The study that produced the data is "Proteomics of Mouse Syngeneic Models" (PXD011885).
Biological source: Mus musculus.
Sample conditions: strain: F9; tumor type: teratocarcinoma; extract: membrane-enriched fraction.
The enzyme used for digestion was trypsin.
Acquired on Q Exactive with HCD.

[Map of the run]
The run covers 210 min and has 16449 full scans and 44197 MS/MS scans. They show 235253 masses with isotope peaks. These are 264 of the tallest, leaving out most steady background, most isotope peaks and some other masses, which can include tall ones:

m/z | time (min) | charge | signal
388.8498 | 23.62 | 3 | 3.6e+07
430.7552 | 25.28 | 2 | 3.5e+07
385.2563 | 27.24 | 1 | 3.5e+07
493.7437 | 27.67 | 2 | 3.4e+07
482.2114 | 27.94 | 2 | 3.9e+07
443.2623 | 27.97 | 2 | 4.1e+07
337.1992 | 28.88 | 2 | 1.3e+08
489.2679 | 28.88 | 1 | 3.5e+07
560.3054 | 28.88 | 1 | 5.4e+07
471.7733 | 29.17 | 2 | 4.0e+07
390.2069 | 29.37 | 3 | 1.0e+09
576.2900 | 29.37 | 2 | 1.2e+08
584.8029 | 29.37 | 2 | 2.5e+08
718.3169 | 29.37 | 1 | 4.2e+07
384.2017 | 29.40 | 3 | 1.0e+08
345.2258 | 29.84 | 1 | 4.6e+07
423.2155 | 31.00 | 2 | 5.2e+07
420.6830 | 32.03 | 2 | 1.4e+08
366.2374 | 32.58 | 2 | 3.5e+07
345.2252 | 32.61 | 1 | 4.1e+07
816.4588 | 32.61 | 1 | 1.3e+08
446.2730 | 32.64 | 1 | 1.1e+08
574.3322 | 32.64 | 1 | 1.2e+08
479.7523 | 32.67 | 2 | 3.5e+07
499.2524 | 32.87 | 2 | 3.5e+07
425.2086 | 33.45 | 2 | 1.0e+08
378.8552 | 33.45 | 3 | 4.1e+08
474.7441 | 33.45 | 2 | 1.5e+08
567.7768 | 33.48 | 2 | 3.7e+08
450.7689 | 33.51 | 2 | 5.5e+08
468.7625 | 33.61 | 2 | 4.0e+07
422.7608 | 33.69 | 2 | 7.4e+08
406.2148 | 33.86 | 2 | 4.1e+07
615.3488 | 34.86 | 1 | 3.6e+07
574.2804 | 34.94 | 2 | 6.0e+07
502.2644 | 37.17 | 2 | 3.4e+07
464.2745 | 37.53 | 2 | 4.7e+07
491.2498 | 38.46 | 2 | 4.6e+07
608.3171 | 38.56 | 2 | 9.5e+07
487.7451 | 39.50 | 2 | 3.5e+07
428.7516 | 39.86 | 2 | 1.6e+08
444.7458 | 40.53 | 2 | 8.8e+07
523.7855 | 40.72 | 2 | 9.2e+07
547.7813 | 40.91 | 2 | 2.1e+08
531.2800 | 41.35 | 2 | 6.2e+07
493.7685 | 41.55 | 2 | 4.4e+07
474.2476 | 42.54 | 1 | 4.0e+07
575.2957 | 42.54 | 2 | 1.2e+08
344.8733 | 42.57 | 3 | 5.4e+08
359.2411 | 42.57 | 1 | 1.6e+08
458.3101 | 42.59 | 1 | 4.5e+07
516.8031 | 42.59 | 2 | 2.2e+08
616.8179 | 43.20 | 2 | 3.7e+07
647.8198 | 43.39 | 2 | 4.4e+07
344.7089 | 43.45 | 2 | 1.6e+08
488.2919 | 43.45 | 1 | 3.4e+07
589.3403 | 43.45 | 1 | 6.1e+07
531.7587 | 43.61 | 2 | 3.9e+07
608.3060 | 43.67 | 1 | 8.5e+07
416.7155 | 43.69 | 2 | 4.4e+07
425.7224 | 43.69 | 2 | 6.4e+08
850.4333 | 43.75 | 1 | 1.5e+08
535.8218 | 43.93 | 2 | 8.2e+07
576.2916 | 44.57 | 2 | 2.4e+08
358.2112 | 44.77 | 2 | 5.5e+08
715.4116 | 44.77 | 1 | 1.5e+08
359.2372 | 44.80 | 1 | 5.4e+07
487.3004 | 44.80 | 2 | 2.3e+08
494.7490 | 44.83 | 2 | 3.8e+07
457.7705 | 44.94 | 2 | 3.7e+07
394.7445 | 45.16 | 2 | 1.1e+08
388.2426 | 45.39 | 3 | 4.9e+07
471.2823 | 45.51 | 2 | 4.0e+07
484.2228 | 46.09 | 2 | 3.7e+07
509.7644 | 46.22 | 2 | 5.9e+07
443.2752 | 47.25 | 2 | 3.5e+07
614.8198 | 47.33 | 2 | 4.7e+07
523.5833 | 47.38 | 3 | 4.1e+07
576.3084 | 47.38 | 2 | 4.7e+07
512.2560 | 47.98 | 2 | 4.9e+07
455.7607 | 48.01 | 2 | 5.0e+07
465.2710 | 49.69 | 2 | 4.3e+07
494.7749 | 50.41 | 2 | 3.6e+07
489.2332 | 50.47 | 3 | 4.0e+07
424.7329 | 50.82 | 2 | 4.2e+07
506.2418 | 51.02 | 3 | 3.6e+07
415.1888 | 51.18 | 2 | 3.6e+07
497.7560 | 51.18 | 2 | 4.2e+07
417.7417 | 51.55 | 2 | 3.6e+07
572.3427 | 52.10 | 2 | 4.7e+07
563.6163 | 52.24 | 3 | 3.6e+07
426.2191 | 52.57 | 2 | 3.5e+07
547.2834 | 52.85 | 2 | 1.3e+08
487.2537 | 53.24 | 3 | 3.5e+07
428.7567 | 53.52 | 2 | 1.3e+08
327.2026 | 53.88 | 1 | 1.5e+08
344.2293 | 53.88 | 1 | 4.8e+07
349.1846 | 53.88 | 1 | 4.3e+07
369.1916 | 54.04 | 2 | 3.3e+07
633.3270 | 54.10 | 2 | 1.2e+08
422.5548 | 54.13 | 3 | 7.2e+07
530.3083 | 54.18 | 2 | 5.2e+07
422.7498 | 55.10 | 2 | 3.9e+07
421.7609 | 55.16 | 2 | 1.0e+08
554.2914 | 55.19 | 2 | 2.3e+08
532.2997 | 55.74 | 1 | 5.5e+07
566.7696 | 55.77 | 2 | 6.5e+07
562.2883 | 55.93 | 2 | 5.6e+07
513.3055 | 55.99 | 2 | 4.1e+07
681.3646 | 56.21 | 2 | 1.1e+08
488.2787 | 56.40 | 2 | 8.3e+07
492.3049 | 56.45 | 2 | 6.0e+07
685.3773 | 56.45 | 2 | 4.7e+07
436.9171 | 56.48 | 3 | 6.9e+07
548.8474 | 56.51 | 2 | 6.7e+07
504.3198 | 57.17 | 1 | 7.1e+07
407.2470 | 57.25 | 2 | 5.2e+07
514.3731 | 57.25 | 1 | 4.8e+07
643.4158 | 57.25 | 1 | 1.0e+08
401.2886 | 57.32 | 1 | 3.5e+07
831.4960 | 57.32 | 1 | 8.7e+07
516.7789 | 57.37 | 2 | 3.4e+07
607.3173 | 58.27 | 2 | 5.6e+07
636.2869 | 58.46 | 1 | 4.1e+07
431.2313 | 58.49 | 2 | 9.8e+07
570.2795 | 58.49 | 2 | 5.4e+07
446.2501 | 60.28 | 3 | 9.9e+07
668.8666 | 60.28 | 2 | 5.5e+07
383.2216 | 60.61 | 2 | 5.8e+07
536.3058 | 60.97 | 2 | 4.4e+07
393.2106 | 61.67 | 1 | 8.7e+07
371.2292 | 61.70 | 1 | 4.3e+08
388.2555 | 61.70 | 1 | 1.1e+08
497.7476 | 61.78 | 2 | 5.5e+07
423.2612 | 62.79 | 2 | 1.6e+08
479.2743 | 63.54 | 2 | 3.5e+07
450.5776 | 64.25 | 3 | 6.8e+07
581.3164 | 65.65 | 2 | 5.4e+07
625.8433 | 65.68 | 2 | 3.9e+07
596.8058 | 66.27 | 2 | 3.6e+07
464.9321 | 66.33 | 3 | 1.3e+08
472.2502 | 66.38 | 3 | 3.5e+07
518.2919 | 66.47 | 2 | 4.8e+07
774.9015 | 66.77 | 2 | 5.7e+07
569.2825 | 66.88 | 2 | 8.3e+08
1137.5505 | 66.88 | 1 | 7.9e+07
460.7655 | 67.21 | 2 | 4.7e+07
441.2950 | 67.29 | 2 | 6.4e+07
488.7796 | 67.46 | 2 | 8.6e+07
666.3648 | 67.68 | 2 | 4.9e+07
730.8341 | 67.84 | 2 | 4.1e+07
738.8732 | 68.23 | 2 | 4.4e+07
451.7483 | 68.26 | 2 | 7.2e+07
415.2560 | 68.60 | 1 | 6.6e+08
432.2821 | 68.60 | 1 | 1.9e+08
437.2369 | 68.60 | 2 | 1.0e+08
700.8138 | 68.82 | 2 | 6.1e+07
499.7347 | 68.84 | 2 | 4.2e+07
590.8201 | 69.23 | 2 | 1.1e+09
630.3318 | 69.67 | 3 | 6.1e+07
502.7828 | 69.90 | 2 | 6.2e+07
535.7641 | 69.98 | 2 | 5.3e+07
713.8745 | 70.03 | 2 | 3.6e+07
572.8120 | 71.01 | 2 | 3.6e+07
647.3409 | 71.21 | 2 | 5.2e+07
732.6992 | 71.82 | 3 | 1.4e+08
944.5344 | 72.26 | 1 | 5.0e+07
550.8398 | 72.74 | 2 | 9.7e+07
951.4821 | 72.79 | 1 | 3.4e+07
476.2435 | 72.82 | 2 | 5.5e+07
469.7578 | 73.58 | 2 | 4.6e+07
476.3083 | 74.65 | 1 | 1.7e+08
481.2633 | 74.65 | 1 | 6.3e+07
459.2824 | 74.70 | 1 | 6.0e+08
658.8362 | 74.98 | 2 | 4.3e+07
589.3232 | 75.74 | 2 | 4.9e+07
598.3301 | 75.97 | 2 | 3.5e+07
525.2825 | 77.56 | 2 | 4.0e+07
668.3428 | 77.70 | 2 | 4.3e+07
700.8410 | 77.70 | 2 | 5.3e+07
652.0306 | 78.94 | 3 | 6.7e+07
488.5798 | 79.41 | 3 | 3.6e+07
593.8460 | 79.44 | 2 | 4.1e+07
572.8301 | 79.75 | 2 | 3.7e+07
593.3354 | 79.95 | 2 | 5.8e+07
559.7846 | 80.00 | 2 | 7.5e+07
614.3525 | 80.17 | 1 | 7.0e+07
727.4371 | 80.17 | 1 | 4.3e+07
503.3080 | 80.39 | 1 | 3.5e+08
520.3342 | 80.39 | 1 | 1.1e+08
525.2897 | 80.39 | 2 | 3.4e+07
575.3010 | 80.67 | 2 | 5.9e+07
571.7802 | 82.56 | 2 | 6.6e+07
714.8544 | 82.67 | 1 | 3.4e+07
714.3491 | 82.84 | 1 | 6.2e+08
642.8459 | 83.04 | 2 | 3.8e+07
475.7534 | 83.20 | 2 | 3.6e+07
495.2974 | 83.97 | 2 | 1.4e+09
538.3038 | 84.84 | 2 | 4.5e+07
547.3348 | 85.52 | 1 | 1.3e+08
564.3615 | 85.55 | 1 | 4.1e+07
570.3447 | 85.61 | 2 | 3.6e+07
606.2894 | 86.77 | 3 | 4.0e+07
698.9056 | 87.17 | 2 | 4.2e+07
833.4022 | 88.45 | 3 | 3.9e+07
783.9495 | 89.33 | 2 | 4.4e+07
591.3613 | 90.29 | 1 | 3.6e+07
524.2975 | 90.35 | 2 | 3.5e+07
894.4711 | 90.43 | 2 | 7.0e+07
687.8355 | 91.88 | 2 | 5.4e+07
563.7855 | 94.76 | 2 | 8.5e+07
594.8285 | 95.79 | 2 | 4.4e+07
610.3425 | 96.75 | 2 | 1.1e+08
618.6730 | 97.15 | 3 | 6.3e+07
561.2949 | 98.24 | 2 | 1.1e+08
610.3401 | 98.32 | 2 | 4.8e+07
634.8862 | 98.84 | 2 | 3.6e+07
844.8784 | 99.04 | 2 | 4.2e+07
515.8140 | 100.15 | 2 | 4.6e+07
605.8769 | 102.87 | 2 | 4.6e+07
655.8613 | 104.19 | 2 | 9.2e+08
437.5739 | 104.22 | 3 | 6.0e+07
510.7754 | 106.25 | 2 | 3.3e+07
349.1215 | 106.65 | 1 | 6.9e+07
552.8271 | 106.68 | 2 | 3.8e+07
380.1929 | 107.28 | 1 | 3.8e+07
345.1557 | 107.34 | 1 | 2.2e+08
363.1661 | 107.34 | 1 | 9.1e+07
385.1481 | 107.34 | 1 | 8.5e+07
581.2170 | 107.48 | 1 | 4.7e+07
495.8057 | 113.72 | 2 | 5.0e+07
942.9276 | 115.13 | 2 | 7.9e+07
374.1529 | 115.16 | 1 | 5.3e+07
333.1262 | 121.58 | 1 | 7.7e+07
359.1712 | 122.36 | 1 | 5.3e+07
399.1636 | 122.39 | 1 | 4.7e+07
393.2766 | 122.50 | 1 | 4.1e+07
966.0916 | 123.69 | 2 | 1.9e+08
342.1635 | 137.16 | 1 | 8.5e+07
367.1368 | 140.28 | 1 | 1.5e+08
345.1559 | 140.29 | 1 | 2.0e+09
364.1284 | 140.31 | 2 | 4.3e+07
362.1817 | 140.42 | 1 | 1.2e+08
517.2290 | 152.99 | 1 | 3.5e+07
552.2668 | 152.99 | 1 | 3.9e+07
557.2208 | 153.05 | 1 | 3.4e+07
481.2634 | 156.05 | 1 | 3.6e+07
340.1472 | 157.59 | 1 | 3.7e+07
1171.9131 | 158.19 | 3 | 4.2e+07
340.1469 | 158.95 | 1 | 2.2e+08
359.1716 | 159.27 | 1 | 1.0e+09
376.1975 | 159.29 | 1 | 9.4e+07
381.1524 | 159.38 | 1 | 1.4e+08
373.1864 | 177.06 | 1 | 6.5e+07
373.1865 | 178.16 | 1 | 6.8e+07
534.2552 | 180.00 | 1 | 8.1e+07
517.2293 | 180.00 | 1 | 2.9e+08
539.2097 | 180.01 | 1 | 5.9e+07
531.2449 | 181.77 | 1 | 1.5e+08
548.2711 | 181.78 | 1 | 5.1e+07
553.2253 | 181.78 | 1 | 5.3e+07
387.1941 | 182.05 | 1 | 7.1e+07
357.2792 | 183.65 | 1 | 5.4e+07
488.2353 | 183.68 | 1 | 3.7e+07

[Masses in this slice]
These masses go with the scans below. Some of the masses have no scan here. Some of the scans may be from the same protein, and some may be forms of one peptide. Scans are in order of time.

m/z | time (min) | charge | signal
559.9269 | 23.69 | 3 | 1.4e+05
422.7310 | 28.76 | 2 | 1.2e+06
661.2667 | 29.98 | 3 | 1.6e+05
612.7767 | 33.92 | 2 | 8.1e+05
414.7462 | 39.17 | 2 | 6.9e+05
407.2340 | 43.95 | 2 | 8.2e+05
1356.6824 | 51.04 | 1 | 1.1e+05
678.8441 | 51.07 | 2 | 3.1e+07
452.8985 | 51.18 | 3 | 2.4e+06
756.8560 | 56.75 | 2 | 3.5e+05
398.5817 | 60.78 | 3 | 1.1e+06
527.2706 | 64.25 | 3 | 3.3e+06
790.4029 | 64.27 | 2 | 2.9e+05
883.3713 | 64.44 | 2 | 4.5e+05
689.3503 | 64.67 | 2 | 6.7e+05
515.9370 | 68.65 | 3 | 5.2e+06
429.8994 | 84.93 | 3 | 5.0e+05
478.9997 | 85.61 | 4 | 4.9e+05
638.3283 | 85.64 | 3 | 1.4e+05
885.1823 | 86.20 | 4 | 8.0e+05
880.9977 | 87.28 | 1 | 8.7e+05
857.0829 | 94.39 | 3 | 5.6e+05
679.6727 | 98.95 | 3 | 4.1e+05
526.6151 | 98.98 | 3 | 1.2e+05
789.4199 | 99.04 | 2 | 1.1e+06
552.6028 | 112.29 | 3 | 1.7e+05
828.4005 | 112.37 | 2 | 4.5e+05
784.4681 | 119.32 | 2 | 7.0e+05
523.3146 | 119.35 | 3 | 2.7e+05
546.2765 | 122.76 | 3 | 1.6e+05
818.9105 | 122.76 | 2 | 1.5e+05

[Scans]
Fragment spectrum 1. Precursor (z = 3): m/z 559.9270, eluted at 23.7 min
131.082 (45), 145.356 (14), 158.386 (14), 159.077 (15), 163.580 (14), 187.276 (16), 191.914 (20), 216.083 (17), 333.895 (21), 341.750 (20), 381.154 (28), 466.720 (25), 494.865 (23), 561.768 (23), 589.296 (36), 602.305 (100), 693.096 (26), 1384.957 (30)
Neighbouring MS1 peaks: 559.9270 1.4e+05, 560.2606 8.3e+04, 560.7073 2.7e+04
Putative peptide: SANSDPNTSSKPESTR - 0.60
From: General transcription factor 3C polypeptide 1 (Gtf3c1, Q8K284), if the peptide is right
Labelled peaks: 589.30 (y5), 602.31 (y11^2), 159.08 (b2), 131.08 (a2)

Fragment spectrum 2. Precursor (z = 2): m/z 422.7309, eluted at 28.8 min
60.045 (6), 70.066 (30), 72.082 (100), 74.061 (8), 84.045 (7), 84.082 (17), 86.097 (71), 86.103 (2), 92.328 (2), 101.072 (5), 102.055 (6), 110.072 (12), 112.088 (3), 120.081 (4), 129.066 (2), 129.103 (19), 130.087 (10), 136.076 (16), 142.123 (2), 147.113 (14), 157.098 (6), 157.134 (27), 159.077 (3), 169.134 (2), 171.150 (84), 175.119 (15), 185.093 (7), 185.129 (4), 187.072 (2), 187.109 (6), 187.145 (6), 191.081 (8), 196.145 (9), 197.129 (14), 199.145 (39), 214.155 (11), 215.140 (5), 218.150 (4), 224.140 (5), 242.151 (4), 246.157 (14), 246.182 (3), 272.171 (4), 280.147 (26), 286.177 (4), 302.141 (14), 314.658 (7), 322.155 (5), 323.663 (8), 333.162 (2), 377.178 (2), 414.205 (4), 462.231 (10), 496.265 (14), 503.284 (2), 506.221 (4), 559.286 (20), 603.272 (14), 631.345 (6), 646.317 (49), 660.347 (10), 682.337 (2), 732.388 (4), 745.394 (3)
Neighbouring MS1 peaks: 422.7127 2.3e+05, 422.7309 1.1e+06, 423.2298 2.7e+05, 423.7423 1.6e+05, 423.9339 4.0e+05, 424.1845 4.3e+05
Putative peptide: VVSPSEAR - 0.99
From: Mitofusin-1 (Mfn1, Q811U4)
Labelled peaks: 175.12 (y1), 246.16 (y2), 462.23 (y4), 559.29 (y5), 280.15 (y5^2), 646.32 (y6), 323.66 (y6^2), 745.39 (y7), 199.15 (b2), 286.18 (b3), 314.66 (y6-18^2), 171.15 (a2), 157.10 (internal SP-28), 185.09 (internal SP), 187.11 (internal VS), 60.05 (imm S), 70.07 (imm P), 72.08 (imm V), 84.05 (imm E-18), 102.06 (imm E), 112.09 (imm R-17)

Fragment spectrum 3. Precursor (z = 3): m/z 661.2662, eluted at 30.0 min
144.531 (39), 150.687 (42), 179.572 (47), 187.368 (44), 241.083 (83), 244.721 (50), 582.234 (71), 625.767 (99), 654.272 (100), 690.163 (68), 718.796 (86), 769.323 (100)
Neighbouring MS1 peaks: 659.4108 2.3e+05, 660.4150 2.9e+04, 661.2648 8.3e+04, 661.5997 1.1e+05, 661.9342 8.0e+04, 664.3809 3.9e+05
Putative peptide: EGEETEGSEEEDRENDK - 0.90
From: Nuclear autoantigenic sperm protein (Nasp, Q99MD9)
Labelled peaks: 582.23 (y9^2), 625.77 (y10^2), 654.27 (y11^2), 718.80 (y12^2), 769.32 (y13^2)

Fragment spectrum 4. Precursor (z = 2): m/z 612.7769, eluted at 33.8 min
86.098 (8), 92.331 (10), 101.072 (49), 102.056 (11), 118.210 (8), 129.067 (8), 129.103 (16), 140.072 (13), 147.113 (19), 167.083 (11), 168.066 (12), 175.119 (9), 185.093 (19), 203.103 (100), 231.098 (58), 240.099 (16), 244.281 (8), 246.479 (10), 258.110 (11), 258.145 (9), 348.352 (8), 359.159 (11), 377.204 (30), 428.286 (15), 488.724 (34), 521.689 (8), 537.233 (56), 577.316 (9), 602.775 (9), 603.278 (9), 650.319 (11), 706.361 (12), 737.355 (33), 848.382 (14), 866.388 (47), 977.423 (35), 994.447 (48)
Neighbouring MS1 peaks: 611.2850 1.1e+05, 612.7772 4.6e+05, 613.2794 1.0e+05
Putative peptide: TEQESLC[Carbamidomethyl]TEK - 0.99
From: Nuclear autoantigenic sperm protein (Nasp, Q99MD9)
Labelled peaks: 147.11 (y1), 377.20 (y3), 537.23 (y4), 650.32 (y5), 737.36 (y6), 866.39 (y7), 994.45 (y8), 231.10 (b2), 359.16 (b3), 129.10 (y1-18), 258.15 (y2-18), 848.38 (y7-18), 977.42 (y8-17), 488.72 (y8-18^2), 203.10 (a2), 240.10 (internal EQ-18), 258.11 (internal EQ), 86.10 (imm L/I), 101.07 (imm Q), 102.06 (imm E)

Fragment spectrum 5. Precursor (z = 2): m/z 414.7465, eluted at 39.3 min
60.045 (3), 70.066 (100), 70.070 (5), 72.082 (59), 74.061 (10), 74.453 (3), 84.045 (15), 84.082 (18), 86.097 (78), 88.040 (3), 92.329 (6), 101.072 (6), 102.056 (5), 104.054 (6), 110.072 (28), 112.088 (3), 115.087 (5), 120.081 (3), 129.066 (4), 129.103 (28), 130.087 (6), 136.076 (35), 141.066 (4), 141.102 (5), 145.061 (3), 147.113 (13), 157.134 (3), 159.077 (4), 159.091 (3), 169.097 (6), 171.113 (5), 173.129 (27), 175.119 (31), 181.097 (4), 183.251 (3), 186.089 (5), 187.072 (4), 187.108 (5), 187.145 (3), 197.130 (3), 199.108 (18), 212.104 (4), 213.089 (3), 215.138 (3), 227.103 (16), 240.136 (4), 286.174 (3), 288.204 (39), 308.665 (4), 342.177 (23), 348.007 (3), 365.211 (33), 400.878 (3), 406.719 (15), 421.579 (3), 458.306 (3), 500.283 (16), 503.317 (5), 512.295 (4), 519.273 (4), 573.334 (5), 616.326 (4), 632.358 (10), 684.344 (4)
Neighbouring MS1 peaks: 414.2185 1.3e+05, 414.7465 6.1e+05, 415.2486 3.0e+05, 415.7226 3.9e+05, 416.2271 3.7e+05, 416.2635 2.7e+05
Putative peptide: unidentified

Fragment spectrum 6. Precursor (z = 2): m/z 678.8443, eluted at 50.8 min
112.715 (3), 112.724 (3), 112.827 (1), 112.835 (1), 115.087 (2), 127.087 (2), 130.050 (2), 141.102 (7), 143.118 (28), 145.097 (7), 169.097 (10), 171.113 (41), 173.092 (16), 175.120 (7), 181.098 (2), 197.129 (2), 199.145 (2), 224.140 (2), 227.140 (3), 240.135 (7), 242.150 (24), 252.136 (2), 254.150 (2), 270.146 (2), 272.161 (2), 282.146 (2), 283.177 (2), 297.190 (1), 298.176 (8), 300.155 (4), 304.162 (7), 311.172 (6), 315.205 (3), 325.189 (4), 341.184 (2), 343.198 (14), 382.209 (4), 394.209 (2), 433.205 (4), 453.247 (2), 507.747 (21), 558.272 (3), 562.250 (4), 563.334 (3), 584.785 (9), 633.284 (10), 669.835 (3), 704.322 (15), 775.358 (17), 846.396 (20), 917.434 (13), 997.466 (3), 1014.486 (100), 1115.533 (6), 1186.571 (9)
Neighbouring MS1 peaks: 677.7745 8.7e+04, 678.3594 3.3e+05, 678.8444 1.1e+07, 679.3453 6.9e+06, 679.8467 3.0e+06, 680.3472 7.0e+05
Putative peptide: AVATPAAAAAEEER - 0.99
From: Large neutral amino acids transporter small subunit 1 (Slc7a5, Q9Z127)
Labelled peaks: 175.12 (y1), 304.16 (y2), 433.21 (y3), 562.25 (y4), 633.28 (y5), 704.32 (y6), 775.36 (y7), 846.40 (y8), 917.43 (y9), 1014.49 (y10), 507.75 (y10^2), 1115.53 (y11), 558.27 (y11^2), 1186.57 (y12), 171.11 (b2), 242.15 (b3), 343.20 (b4), 997.47 (y10-17), 584.79 (y12-18^2), 224.14 (b3-18), 325.19 (b4-18), 143.12 (a2), 315.21 (a4), 669.84 (parent-18^2), 141.10 (internal PA-28), 145.10 (internal AT-28), 169.10 (internal PA), 173.09 (internal AT), 240.14 (internal PAA), 252.14 (internal ATP-18), 254.15 (internal VAT-18), 270.15 (internal ATP), 272.16 (internal VAT), 311.17 (internal PAAA), 341.18 (internal ATPA), 382.21 (internal PAAAA), 453.25 (internal PAAAAA)

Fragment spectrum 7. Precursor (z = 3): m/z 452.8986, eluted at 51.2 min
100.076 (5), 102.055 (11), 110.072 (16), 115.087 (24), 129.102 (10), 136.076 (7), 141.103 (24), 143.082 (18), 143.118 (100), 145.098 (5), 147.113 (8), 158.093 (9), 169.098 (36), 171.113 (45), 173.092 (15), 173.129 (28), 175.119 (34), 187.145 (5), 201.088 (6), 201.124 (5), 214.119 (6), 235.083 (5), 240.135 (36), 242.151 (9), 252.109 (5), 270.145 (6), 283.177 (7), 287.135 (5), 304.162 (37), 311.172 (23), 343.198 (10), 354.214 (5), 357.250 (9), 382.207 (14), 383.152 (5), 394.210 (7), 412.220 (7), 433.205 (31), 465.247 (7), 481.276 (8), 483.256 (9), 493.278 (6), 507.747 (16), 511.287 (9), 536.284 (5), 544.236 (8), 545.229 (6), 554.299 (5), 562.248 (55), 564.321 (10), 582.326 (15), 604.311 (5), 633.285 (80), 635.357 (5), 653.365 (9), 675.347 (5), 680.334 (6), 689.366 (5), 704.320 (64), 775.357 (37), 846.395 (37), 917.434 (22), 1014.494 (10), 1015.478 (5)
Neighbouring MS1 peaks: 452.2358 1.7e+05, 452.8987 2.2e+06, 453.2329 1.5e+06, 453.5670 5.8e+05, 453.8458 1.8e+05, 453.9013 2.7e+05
The same neutral mass as scan 6, at another charge and at about the same time. Recurring here: that scan's y4, y5, y6, y7, y8, y9, y10 and y10^2.
Putative peptide: AVATPAAAAAEEER - 0.99
From: Large neutral amino acids transporter small subunit 1 (Slc7a5, Q9Z127)
Labelled peaks: 175.12 (y1), 304.16 (y2), 433.21 (y3), 562.25 (y4), 633.29 (y5), 704.32 (y6), 775.36 (y7), 846.40 (y8), 917.43 (y9), 1014.49 (y10), 507.75 (y10^2), 171.11 (b2), 242.15 (b3), 343.20 (b4), 511.29 (b6), 582.33 (b7), 653.37 (b8), 158.09 (y1-17), 287.14 (y2-17), 544.24 (y4-18), 493.28 (b6-18), 564.32 (b7-18), 635.36 (b8-18), 143.12 (a2), 115.09 (internal AA-28), 141.10 (internal PA-28), 143.08 (internal AA), 145.10 (internal AT-28), 169.10 (internal PA), 173.09 (internal AT), 201.09 (internal AE), 214.12 (internal AAA), 240.14 (internal PAA), 270.15 (internal ATP), 311.17 (internal PAAA), 382.21 (internal PAAAA), 102.06 (imm E)

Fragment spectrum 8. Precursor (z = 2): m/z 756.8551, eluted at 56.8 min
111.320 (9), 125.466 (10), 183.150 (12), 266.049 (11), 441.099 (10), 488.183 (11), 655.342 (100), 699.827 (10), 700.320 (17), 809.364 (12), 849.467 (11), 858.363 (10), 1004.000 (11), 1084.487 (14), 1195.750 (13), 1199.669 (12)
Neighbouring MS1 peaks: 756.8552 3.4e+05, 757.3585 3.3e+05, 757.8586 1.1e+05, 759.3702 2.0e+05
Putative peptide: LPSMGDQEPPGQEK - 0.60
From: Cystine/glutamate transporter (Slc7a11, Q9WTR6), if the peptide is right
Labelled peaks: 655.34 (y6), 1084.49 (y10), 700.32 (y13^2), 858.36 (b8), 183.15 (a2), 488.18 (internal PSMGD)

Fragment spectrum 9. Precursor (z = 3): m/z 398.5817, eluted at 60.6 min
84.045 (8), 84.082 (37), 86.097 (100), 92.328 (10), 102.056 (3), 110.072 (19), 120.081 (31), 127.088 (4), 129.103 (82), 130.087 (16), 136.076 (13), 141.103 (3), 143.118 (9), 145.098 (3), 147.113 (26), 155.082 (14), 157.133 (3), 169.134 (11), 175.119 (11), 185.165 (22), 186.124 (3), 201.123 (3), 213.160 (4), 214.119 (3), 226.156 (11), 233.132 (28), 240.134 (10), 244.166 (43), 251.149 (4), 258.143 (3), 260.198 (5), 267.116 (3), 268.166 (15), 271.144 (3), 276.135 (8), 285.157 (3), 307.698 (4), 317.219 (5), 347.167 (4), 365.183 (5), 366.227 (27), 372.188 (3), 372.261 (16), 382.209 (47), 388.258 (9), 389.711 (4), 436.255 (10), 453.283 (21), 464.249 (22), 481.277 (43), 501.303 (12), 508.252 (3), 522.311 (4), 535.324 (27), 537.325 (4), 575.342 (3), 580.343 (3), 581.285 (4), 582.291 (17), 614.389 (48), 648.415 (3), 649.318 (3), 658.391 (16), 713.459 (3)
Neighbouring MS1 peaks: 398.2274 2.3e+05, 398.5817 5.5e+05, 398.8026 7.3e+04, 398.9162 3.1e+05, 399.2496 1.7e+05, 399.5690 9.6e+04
Putative peptide: PGLNVVLEKPK - 0.99
From: Probable rRNA-processing protein EBP2 (Ebna1bp2, Q9D903)
Labelled peaks: 147.11 (y1), 244.17 (y2), 372.26 (y3), 501.30 (y4), 614.39 (y5), 307.70 (y5^2), 713.46 (y6), 366.23 (y10^3), 155.08 (b2), 268.17 (b3), 382.21 (b4), 481.28 (b5), 580.34 (b6), 129.10 (y1-18), 130.09 (y1-17), 226.16 (y2-18), 365.18 (b4-17), 464.25 (b5-17), 127.09 (a2), 453.28 (a5), 185.17 (internal VL-28), 186.12 (internal NV-28), 213.16 (internal VL), 214.12 (internal NV), 285.16 (internal GLN), 84.05 (imm E-18), 84.08 (imm K-17), 86.10 (imm L/I), 102.06 (imm E)

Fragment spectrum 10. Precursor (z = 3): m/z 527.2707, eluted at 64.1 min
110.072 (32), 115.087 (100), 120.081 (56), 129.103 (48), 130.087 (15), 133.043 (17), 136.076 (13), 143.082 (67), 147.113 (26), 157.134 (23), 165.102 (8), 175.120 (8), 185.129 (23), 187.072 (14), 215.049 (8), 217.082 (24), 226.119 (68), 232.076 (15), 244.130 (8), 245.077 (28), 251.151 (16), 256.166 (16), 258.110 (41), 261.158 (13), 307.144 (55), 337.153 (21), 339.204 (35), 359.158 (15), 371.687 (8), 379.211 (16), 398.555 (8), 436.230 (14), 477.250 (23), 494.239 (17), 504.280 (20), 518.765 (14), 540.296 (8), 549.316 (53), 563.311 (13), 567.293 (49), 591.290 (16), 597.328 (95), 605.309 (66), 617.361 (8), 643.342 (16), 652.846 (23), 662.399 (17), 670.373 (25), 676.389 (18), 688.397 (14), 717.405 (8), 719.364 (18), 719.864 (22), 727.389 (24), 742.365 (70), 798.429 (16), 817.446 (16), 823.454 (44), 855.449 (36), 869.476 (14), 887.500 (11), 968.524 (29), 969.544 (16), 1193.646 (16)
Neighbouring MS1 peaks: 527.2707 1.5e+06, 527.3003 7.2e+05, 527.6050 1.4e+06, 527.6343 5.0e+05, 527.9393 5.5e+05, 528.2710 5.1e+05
Putative peptide: AADEPQLLHGAGIC[Carbamidomethyl]K - 0.99
From: Protein lin-28 homolog A (Lin28a, Q8K3Y3)
Labelled peaks: 147.11 (y1), 307.14 (y2), 477.25 (y4), 605.31 (y6), 742.37 (y7), 371.69 (y7^2), 855.45 (y8), 1193.65 (y11), 597.33 (y11^2), 719.36 (y13^2), 143.08 (b2), 258.11 (b3), 129.10 (y1-18), 130.09 (y1-17), 652.85 (y12-18^2), 115.09 (a2), 187.07 (internal AD), 217.08 (internal DE-28), 226.12 (internal PQ), 245.08 (internal DE), 339.20 (internal PQL), 110.07 (imm H), 133.04 (imm C(cam)), 719.86 (y13^2 M+1)
Likely also present: HLAGLGLTEAIDKNK/3 at m/z 527.30, with 251.15 (b2), 261.16 (y2), 379.21 (b4), 504.28 (y4), 549.32 (b6), 617.36 (y5), 662.40 (b7), 688.40 (y6), 817.45 (y7)

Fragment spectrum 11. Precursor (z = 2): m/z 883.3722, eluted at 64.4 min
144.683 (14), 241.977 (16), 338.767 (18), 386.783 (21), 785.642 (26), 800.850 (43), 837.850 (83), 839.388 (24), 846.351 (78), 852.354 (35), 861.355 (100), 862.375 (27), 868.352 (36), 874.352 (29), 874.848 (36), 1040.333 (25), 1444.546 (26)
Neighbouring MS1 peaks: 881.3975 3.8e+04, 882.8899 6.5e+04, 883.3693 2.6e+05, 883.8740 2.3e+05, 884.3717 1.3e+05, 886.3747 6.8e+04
Putative peptide: no peptide assigned

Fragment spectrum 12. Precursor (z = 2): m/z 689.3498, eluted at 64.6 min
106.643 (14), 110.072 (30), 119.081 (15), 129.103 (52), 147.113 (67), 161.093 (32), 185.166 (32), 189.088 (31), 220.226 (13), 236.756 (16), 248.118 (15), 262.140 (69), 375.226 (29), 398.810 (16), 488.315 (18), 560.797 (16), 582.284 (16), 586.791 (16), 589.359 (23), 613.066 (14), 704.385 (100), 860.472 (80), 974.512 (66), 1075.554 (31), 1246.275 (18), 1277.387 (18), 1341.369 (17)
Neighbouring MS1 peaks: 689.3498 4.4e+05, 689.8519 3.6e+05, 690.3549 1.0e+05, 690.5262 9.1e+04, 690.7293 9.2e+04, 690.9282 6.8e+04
Putative peptide: TSNTNGVDTILDK - 0.99
From: Long-chain fatty acid transport protein 2 (Slc27a2, O35488)
Labelled peaks: 147.11 (y1), 262.14 (y2), 375.23 (y3), 488.32 (y4), 589.36 (y5), 704.39 (y6), 860.47 (y8), 974.51 (y9), 1075.55 (y10), 189.09 (b2), 129.10 (y1-18), 586.79 (y11-17^2), 161.09 (a2)

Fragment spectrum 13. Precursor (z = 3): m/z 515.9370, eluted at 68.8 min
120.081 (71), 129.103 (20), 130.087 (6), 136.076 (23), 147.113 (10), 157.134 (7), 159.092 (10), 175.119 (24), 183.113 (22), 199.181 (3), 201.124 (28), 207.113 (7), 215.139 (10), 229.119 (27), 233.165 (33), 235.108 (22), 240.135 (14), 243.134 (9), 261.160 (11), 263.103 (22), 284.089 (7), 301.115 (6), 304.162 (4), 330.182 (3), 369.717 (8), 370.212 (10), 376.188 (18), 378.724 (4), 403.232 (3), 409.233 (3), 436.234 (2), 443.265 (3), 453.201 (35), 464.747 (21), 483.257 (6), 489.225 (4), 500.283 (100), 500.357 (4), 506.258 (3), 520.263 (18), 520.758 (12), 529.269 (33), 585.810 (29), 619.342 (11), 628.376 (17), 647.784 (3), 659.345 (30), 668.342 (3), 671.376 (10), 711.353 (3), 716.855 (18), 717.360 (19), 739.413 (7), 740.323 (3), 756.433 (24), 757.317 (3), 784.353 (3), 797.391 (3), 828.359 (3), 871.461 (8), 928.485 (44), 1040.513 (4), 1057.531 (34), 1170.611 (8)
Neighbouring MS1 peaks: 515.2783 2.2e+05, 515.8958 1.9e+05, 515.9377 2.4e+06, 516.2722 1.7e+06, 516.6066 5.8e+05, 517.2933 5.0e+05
Putative peptide: LDFLEGDQKPVER - 0.99
From: Probable rRNA-processing protein EBP2 (Ebna1bp2, Q9D903)
Labelled peaks: 175.12 (y1), 304.16 (y2), 403.23 (y3), 500.28 (y4), 628.38 (y5), 756.43 (y6), 378.72 (y6^2), 871.46 (y7), 436.23 (y7^2), 928.49 (y8), 464.75 (y8^2), 1057.53 (y9), 529.27 (y9^2), 1170.61 (y10), 585.81 (y10^2), 659.35 (y11^2), 716.86 (y12^2), 229.12 (b2), 376.19 (b3), 483.26 (y4-17), 739.41 (y6-17), 369.72 (y6-18^2), 370.21 (y6-17^2), 520.26 (y9-18^2), 520.76 (y9-17^2), 201.12 (a2), 215.14 (internal LE-28), 233.17 (internal FL-28), 235.11 (internal DF-28), 243.13 (internal LE), 261.16 (internal FL), 263.10 (internal DF), 301.12 (internal GDQ), 120.08 (imm F), 717.36 (y12^2 M+1)

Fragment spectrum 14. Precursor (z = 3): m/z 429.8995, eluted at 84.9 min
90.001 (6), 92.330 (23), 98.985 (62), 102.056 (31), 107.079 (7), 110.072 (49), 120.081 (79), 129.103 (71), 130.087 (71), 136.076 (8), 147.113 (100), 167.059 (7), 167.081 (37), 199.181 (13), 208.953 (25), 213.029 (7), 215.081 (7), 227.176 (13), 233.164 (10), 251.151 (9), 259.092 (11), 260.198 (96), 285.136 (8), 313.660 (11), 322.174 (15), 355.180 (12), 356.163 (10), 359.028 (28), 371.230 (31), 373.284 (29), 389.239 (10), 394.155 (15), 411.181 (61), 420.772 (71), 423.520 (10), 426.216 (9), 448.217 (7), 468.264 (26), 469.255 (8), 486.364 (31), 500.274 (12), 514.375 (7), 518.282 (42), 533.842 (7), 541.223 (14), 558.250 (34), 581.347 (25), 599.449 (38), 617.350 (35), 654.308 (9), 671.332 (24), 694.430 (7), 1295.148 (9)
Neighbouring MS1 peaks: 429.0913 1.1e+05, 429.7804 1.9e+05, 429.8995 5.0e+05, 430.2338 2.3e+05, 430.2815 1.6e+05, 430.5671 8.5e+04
Putative peptide: C[Carbamidomethyl]LHFLVEELK - 0.99
From: Mitofusin-1 (Mfn1, Q811U4)
Labelled peaks: 147.11 (y1), 260.20 (y2), 389.24 (y3), 518.28 (y4), 617.35 (y5), 411.18 (b3), 558.25 (b4), 671.33 (b5), 129.10 (y1-18), 130.09 (y1-17), 371.23 (y3-18), 500.27 (y4-18), 251.15 (internal LH), 259.09 (internal EE), 285.14 (internal HF), 102.06 (imm E), 110.07 (imm H), 120.08 (imm F)

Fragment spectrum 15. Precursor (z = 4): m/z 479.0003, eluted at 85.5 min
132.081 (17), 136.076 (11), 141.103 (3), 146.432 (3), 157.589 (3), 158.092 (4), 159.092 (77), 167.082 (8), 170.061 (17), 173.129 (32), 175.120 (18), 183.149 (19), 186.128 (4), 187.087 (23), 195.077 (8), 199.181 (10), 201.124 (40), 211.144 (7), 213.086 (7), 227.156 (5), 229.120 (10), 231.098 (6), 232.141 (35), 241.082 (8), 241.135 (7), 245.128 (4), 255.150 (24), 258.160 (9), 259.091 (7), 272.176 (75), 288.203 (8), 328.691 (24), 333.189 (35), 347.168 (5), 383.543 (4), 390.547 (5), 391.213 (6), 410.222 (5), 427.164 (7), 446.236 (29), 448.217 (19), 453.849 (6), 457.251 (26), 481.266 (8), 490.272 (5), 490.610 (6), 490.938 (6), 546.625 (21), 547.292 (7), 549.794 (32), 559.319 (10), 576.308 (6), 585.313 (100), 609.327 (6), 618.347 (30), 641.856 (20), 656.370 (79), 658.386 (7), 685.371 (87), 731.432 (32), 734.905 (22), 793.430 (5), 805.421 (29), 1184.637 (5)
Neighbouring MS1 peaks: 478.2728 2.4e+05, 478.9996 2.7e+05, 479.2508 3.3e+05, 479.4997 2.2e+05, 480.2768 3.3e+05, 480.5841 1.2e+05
Putative peptide: EEWVSLAHRPFLDASR - 0.99
From: Alpha-1,2-mannosyltransferase ALG9 (Alg9, Q8VDI9)
Labelled peaks: 175.12 (y1), 333.19 (y3), 448.22 (y4), 805.42 (y7), 481.27 (y8^2), 549.79 (y9^2), 585.31 (y10^2), 390.55 (y10^3), 641.86 (y11^2), 685.37 (y12^2), 457.25 (y12^3), 734.91 (y13^2), 490.27 (y13^3), 259.09 (b2), 158.09 (y1-17), 245.13 (y2-17), 576.31 (y10-18^2), 241.08 (b2-18), 427.16 (b3-18), 231.10 (a2), 173.13 (internal SL-28), 201.12 (internal SL), 229.12 (internal LD), 159.09 (imm W), 490.61 (y13^3 M+1)

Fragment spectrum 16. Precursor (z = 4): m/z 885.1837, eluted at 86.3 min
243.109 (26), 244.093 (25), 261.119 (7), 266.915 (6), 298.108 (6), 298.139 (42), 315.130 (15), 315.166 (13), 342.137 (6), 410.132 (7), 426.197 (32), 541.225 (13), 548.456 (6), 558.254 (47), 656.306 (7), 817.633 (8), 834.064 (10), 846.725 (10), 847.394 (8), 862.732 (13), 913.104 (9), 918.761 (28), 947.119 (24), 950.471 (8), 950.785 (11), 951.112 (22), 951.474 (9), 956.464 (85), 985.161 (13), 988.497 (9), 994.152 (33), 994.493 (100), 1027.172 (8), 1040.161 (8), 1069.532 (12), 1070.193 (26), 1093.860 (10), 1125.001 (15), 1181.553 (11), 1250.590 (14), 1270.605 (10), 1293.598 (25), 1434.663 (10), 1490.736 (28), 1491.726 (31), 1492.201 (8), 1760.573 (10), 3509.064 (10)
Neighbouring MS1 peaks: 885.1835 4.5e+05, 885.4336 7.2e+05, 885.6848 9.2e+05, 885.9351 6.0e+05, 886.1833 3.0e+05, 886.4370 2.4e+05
Putative peptide: AQQGPSSQGKPAYFREEEEEIHSPALLPEAQN - 0.90
From: Protein lin-28 homolog A (Lin28a, Q8K3Y3)
Labelled peaks: 261.12 (y2), 558.25 (y5), 656.31 (b7), 1125.00 (b20^2), 1181.55 (b21^2), 1293.60 (b23^2), 862.73 (b23^3), 918.76 (b25^3), 956.46 (b26^3), 1490.74 (b27^2), 994.15 (b27^3), 1069.53 (b29^3), 243.11 (y2-18), 244.09 (y2-17), 315.13 (y3-17), 541.23 (y5-17), 951.47 (b10-18), 298.14 (internal PEA), 426.20 (internal PEAQ), 994.49 (b27^3 M+1)

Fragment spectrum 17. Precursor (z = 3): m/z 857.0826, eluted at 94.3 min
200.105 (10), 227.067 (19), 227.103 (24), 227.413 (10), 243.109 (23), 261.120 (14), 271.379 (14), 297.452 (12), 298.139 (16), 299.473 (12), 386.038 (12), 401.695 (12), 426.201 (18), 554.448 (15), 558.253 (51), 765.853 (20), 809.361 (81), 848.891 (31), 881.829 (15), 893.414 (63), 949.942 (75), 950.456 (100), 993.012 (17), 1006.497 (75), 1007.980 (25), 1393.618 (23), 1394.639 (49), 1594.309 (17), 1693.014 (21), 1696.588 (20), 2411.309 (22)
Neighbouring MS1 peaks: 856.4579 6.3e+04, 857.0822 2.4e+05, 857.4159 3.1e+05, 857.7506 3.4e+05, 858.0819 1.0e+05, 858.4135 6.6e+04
Relative to scan 16, the neutral mass is about 968.48 Da lighter. Shared peaks include that scan's y2 and y5. Moved by the same mass, divided by the ion's charge: scan 16's b23^2 to 809.36 (b13^2 here), b27^2 to 1006.50 (b17^2 here).
Putative peptide: PAYFREEEEEIHSPALLPEAQN - 0.90
From: Protein lin-28 homolog A (Lin28a, Q8K3Y3)
Labelled peaks: 261.12 (y2), 558.25 (y5), 893.41 (b7), 1393.62 (b11), 765.85 (b12^2), 809.36 (b13^2), 949.94 (b16^2), 1006.50 (b17^2), 243.11 (y2-18), 848.89 (b14-18^2), 200.11 (internal AQ), 227.10 (internal PE), 298.14 (internal PEA), 426.20 (internal PEAQ)

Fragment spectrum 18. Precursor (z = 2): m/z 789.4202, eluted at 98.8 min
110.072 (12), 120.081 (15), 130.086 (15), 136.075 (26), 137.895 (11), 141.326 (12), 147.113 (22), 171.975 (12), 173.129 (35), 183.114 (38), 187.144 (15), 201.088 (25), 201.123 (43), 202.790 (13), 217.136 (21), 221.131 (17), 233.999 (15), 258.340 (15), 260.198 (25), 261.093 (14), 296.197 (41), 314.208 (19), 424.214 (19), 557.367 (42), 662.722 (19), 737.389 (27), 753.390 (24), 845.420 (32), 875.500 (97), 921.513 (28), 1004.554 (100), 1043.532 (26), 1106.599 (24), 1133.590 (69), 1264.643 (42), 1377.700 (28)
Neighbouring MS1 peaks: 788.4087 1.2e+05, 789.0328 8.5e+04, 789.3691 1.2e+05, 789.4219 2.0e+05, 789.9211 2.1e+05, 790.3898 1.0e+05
Putative peptide: VTLMEEGFNPTVIK - 0.99
From: Long-chain fatty acid transport protein 2 (Slc27a2, O35488)
Labelled peaks: 147.11 (y1), 260.20 (y2), 557.37 (y5), 875.50 (y8), 1004.55 (y9), 1133.59 (y10), 1264.64 (y11), 1377.70 (y12), 201.12 (b2), 314.21 (b3), 130.09 (y1-17), 183.11 (b2-18), 296.20 (b3-18), 173.13 (a2), 261.09 (internal ME), 120.08 (imm F)

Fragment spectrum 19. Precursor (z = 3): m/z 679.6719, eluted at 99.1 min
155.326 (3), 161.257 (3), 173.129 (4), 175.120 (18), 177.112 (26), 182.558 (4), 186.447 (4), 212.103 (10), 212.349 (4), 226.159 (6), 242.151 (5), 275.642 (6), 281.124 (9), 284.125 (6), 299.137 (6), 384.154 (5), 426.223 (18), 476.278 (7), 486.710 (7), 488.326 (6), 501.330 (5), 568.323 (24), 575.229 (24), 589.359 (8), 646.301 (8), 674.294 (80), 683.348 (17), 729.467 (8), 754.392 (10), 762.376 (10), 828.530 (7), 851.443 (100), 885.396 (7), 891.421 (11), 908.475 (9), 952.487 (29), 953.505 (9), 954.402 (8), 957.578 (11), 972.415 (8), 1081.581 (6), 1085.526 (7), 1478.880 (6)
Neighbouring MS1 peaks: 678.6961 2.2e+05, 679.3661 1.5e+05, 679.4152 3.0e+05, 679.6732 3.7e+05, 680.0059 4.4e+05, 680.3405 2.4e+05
Putative peptide: REC[Carbamidomethyl]EVPNSLTPADVFFR - 0.99
From: Nuclear pore complex protein Nup133 (Nup133, Q8R0G9)
Labelled peaks: 175.12 (y1), 568.32 (y4), 683.35 (y5), 754.39 (y6), 851.44 (y7), 426.22 (y7^2), 952.49 (y8), 575.23 (b4), 674.29 (b5), 885.40 (b7), 972.42 (b8), 486.71 (b8^2), 954.40 (b8-18), 646.30 (a5), 212.10 (internal PN), 281.12 (internal PNS-18), 284.13 (internal PAD), 299.14 (internal PNS)

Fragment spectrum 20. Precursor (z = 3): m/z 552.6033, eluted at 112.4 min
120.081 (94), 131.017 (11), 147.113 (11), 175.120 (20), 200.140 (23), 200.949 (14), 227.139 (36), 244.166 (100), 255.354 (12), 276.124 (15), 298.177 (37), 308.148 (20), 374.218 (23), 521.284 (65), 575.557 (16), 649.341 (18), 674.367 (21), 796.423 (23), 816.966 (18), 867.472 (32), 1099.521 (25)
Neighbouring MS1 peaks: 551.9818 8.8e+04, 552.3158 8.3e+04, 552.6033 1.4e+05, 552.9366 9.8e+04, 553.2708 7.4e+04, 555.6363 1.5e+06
Putative peptide: [Acetyl]-ALAMQSSEFQFAQR - 0.99
From: Ribosomal RNA processing protein 1 homolog B (Rrp1b, Q91YK2)
Labelled peaks: 175.12 (y1), 374.22 (y3), 521.28 (y4), 649.34 (y5), 796.42 (y6), 1099.52 (y9), 227.14 (b2), 298.18 (b3), 120.08 (imm F)

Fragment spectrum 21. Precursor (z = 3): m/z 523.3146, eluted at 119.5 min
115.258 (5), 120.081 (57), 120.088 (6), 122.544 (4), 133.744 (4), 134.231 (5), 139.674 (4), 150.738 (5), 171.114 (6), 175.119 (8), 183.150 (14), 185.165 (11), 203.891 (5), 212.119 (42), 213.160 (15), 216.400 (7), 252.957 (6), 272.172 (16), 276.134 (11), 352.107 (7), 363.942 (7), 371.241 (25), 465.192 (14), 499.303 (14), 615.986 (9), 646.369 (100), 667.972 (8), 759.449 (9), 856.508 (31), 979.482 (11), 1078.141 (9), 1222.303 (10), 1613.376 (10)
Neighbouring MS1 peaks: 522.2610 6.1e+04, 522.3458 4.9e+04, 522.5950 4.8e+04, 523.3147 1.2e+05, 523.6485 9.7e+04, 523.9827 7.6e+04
Putative peptide: VLLGLSEPIFQVPR - 0.99
From: Mitofusin-1 (Mfn1, Q811U4)
Labelled peaks: 175.12 (y1), 272.17 (y2), 371.24 (y3), 499.30 (y4), 646.37 (y5), 759.45 (y6), 856.51 (y7), 213.16 (b2), 185.17 (a2), 171.11 (internal LG), 276.13 (internal FQ), 120.08 (imm F)

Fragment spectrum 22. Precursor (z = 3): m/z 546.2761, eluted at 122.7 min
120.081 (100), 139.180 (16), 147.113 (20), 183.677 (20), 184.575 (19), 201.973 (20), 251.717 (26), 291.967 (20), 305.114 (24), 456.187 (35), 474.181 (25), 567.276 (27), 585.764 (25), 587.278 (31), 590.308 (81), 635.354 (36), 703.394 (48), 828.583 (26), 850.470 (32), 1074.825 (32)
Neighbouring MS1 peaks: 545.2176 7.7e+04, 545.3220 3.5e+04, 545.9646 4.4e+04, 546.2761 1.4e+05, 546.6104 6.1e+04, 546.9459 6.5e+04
Putative peptide: DTEQIAEFLEQSVK - 0.90
From: DNA ligase 1 (Lig1, P37913)
Labelled peaks: 147.11 (y1), 590.31 (y5), 703.39 (y6), 850.47 (y7), 474.18 (b4), 587.28 (b5), 120.08 (imm F)

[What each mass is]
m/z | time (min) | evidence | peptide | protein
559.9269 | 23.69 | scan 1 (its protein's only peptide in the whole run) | SANSDPNTSSKPESTR (uncertain) | Gtf3c1, if the peptide is right (rests on one peptide)
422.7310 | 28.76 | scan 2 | VVSPSEAR | Mfn1
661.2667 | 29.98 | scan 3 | EGEETEGSEEEDRENDK | Nasp
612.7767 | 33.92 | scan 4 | TEQESLC[Carbamidomethyl]TEK | Nasp
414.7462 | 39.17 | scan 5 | unknown | -
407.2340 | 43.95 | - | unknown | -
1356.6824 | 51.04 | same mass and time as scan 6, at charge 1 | AVATPAAAAAEEER | Slc7a5
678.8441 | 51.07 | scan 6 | AVATPAAAAAEEER | Slc7a5
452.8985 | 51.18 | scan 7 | AVATPAAAAAEEER | Slc7a5
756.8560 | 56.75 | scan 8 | LPSMGDQEPPGQEK (uncertain) | Slc7a11, if the peptide is right
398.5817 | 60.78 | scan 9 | PGLNVVLEKPK | Ebna1bp2
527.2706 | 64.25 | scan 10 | AADEPQLLHGAGIC[Carbamidomethyl]K | Lin28a
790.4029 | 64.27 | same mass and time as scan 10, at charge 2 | AADEPQLLHGAGIC[Carbamidomethyl]K | Lin28a
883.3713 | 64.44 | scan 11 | unknown | -
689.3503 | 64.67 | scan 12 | TSNTNGVDTILDK | Slc27a2
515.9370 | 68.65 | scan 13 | LDFLEGDQKPVER | Ebna1bp2
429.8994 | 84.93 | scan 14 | C[Carbamidomethyl]LHFLVEELK | Mfn1
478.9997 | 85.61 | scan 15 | EEWVSLAHRPFLDASR | Alg9
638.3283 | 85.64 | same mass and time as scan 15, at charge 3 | EEWVSLAHRPFLDASR | Alg9
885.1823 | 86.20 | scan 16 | AQQGPSSQGKPAYFREEEEEIHSPALLPEAQN | Lin28a
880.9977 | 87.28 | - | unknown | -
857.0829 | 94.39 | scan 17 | PAYFREEEEEIHSPALLPEAQN | Lin28a
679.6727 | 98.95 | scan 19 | REC[Carbamidomethyl]EVPNSLTPADVFFR | Nup133
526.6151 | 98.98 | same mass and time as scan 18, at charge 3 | VTLMEEGFNPTVIK | Slc27a2
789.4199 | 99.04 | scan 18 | VTLMEEGFNPTVIK | Slc27a2
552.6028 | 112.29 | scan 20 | [Acetyl]-ALAMQSSEFQFAQR | Rrp1b
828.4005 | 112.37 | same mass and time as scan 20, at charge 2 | [Acetyl]-ALAMQSSEFQFAQR | Rrp1b
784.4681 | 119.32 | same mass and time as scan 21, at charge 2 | VLLGLSEPIFQVPR | Mfn1
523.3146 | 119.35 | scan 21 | VLLGLSEPIFQVPR | Mfn1
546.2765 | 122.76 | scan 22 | DTEQIAEFLEQSVK | Lig1
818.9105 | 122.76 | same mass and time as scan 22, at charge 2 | DTEQIAEFLEQSVK | Lig1

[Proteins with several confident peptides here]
- Scans 2, 14 and 21: 3 peptides of Mitofusin-1 (Mfn1, Q811U4). These scans cover residues 260-277 and 544-557 of its 741 residues.
- Scans 3 and 4: 2 peptides of Nuclear autoantigenic sperm protein (Nasp, Q99MD9). These scans cover residues 230-239 and 459-475 of its 773 residues.
- Scans 9 and 13: 2 peptides of Probable rRNA-processing protein EBP2 (Ebna1bp2, Q9D903). These scans cover residues 34-44 and 210-222 of its 306 residues.
- Scans 10, 16 and 17: 3 peptides of Protein lin-28 homolog A (Lin28a, Q8K3Y3). These scans cover residues 31-45 and 178-209 of its 209 residues.
- Scans 12 and 18: 2 peptides of Long-chain fatty acid transport protein 2 (Slc27a2, O35488). These scans cover residues 185-197 and 576-589 of its 620 residues.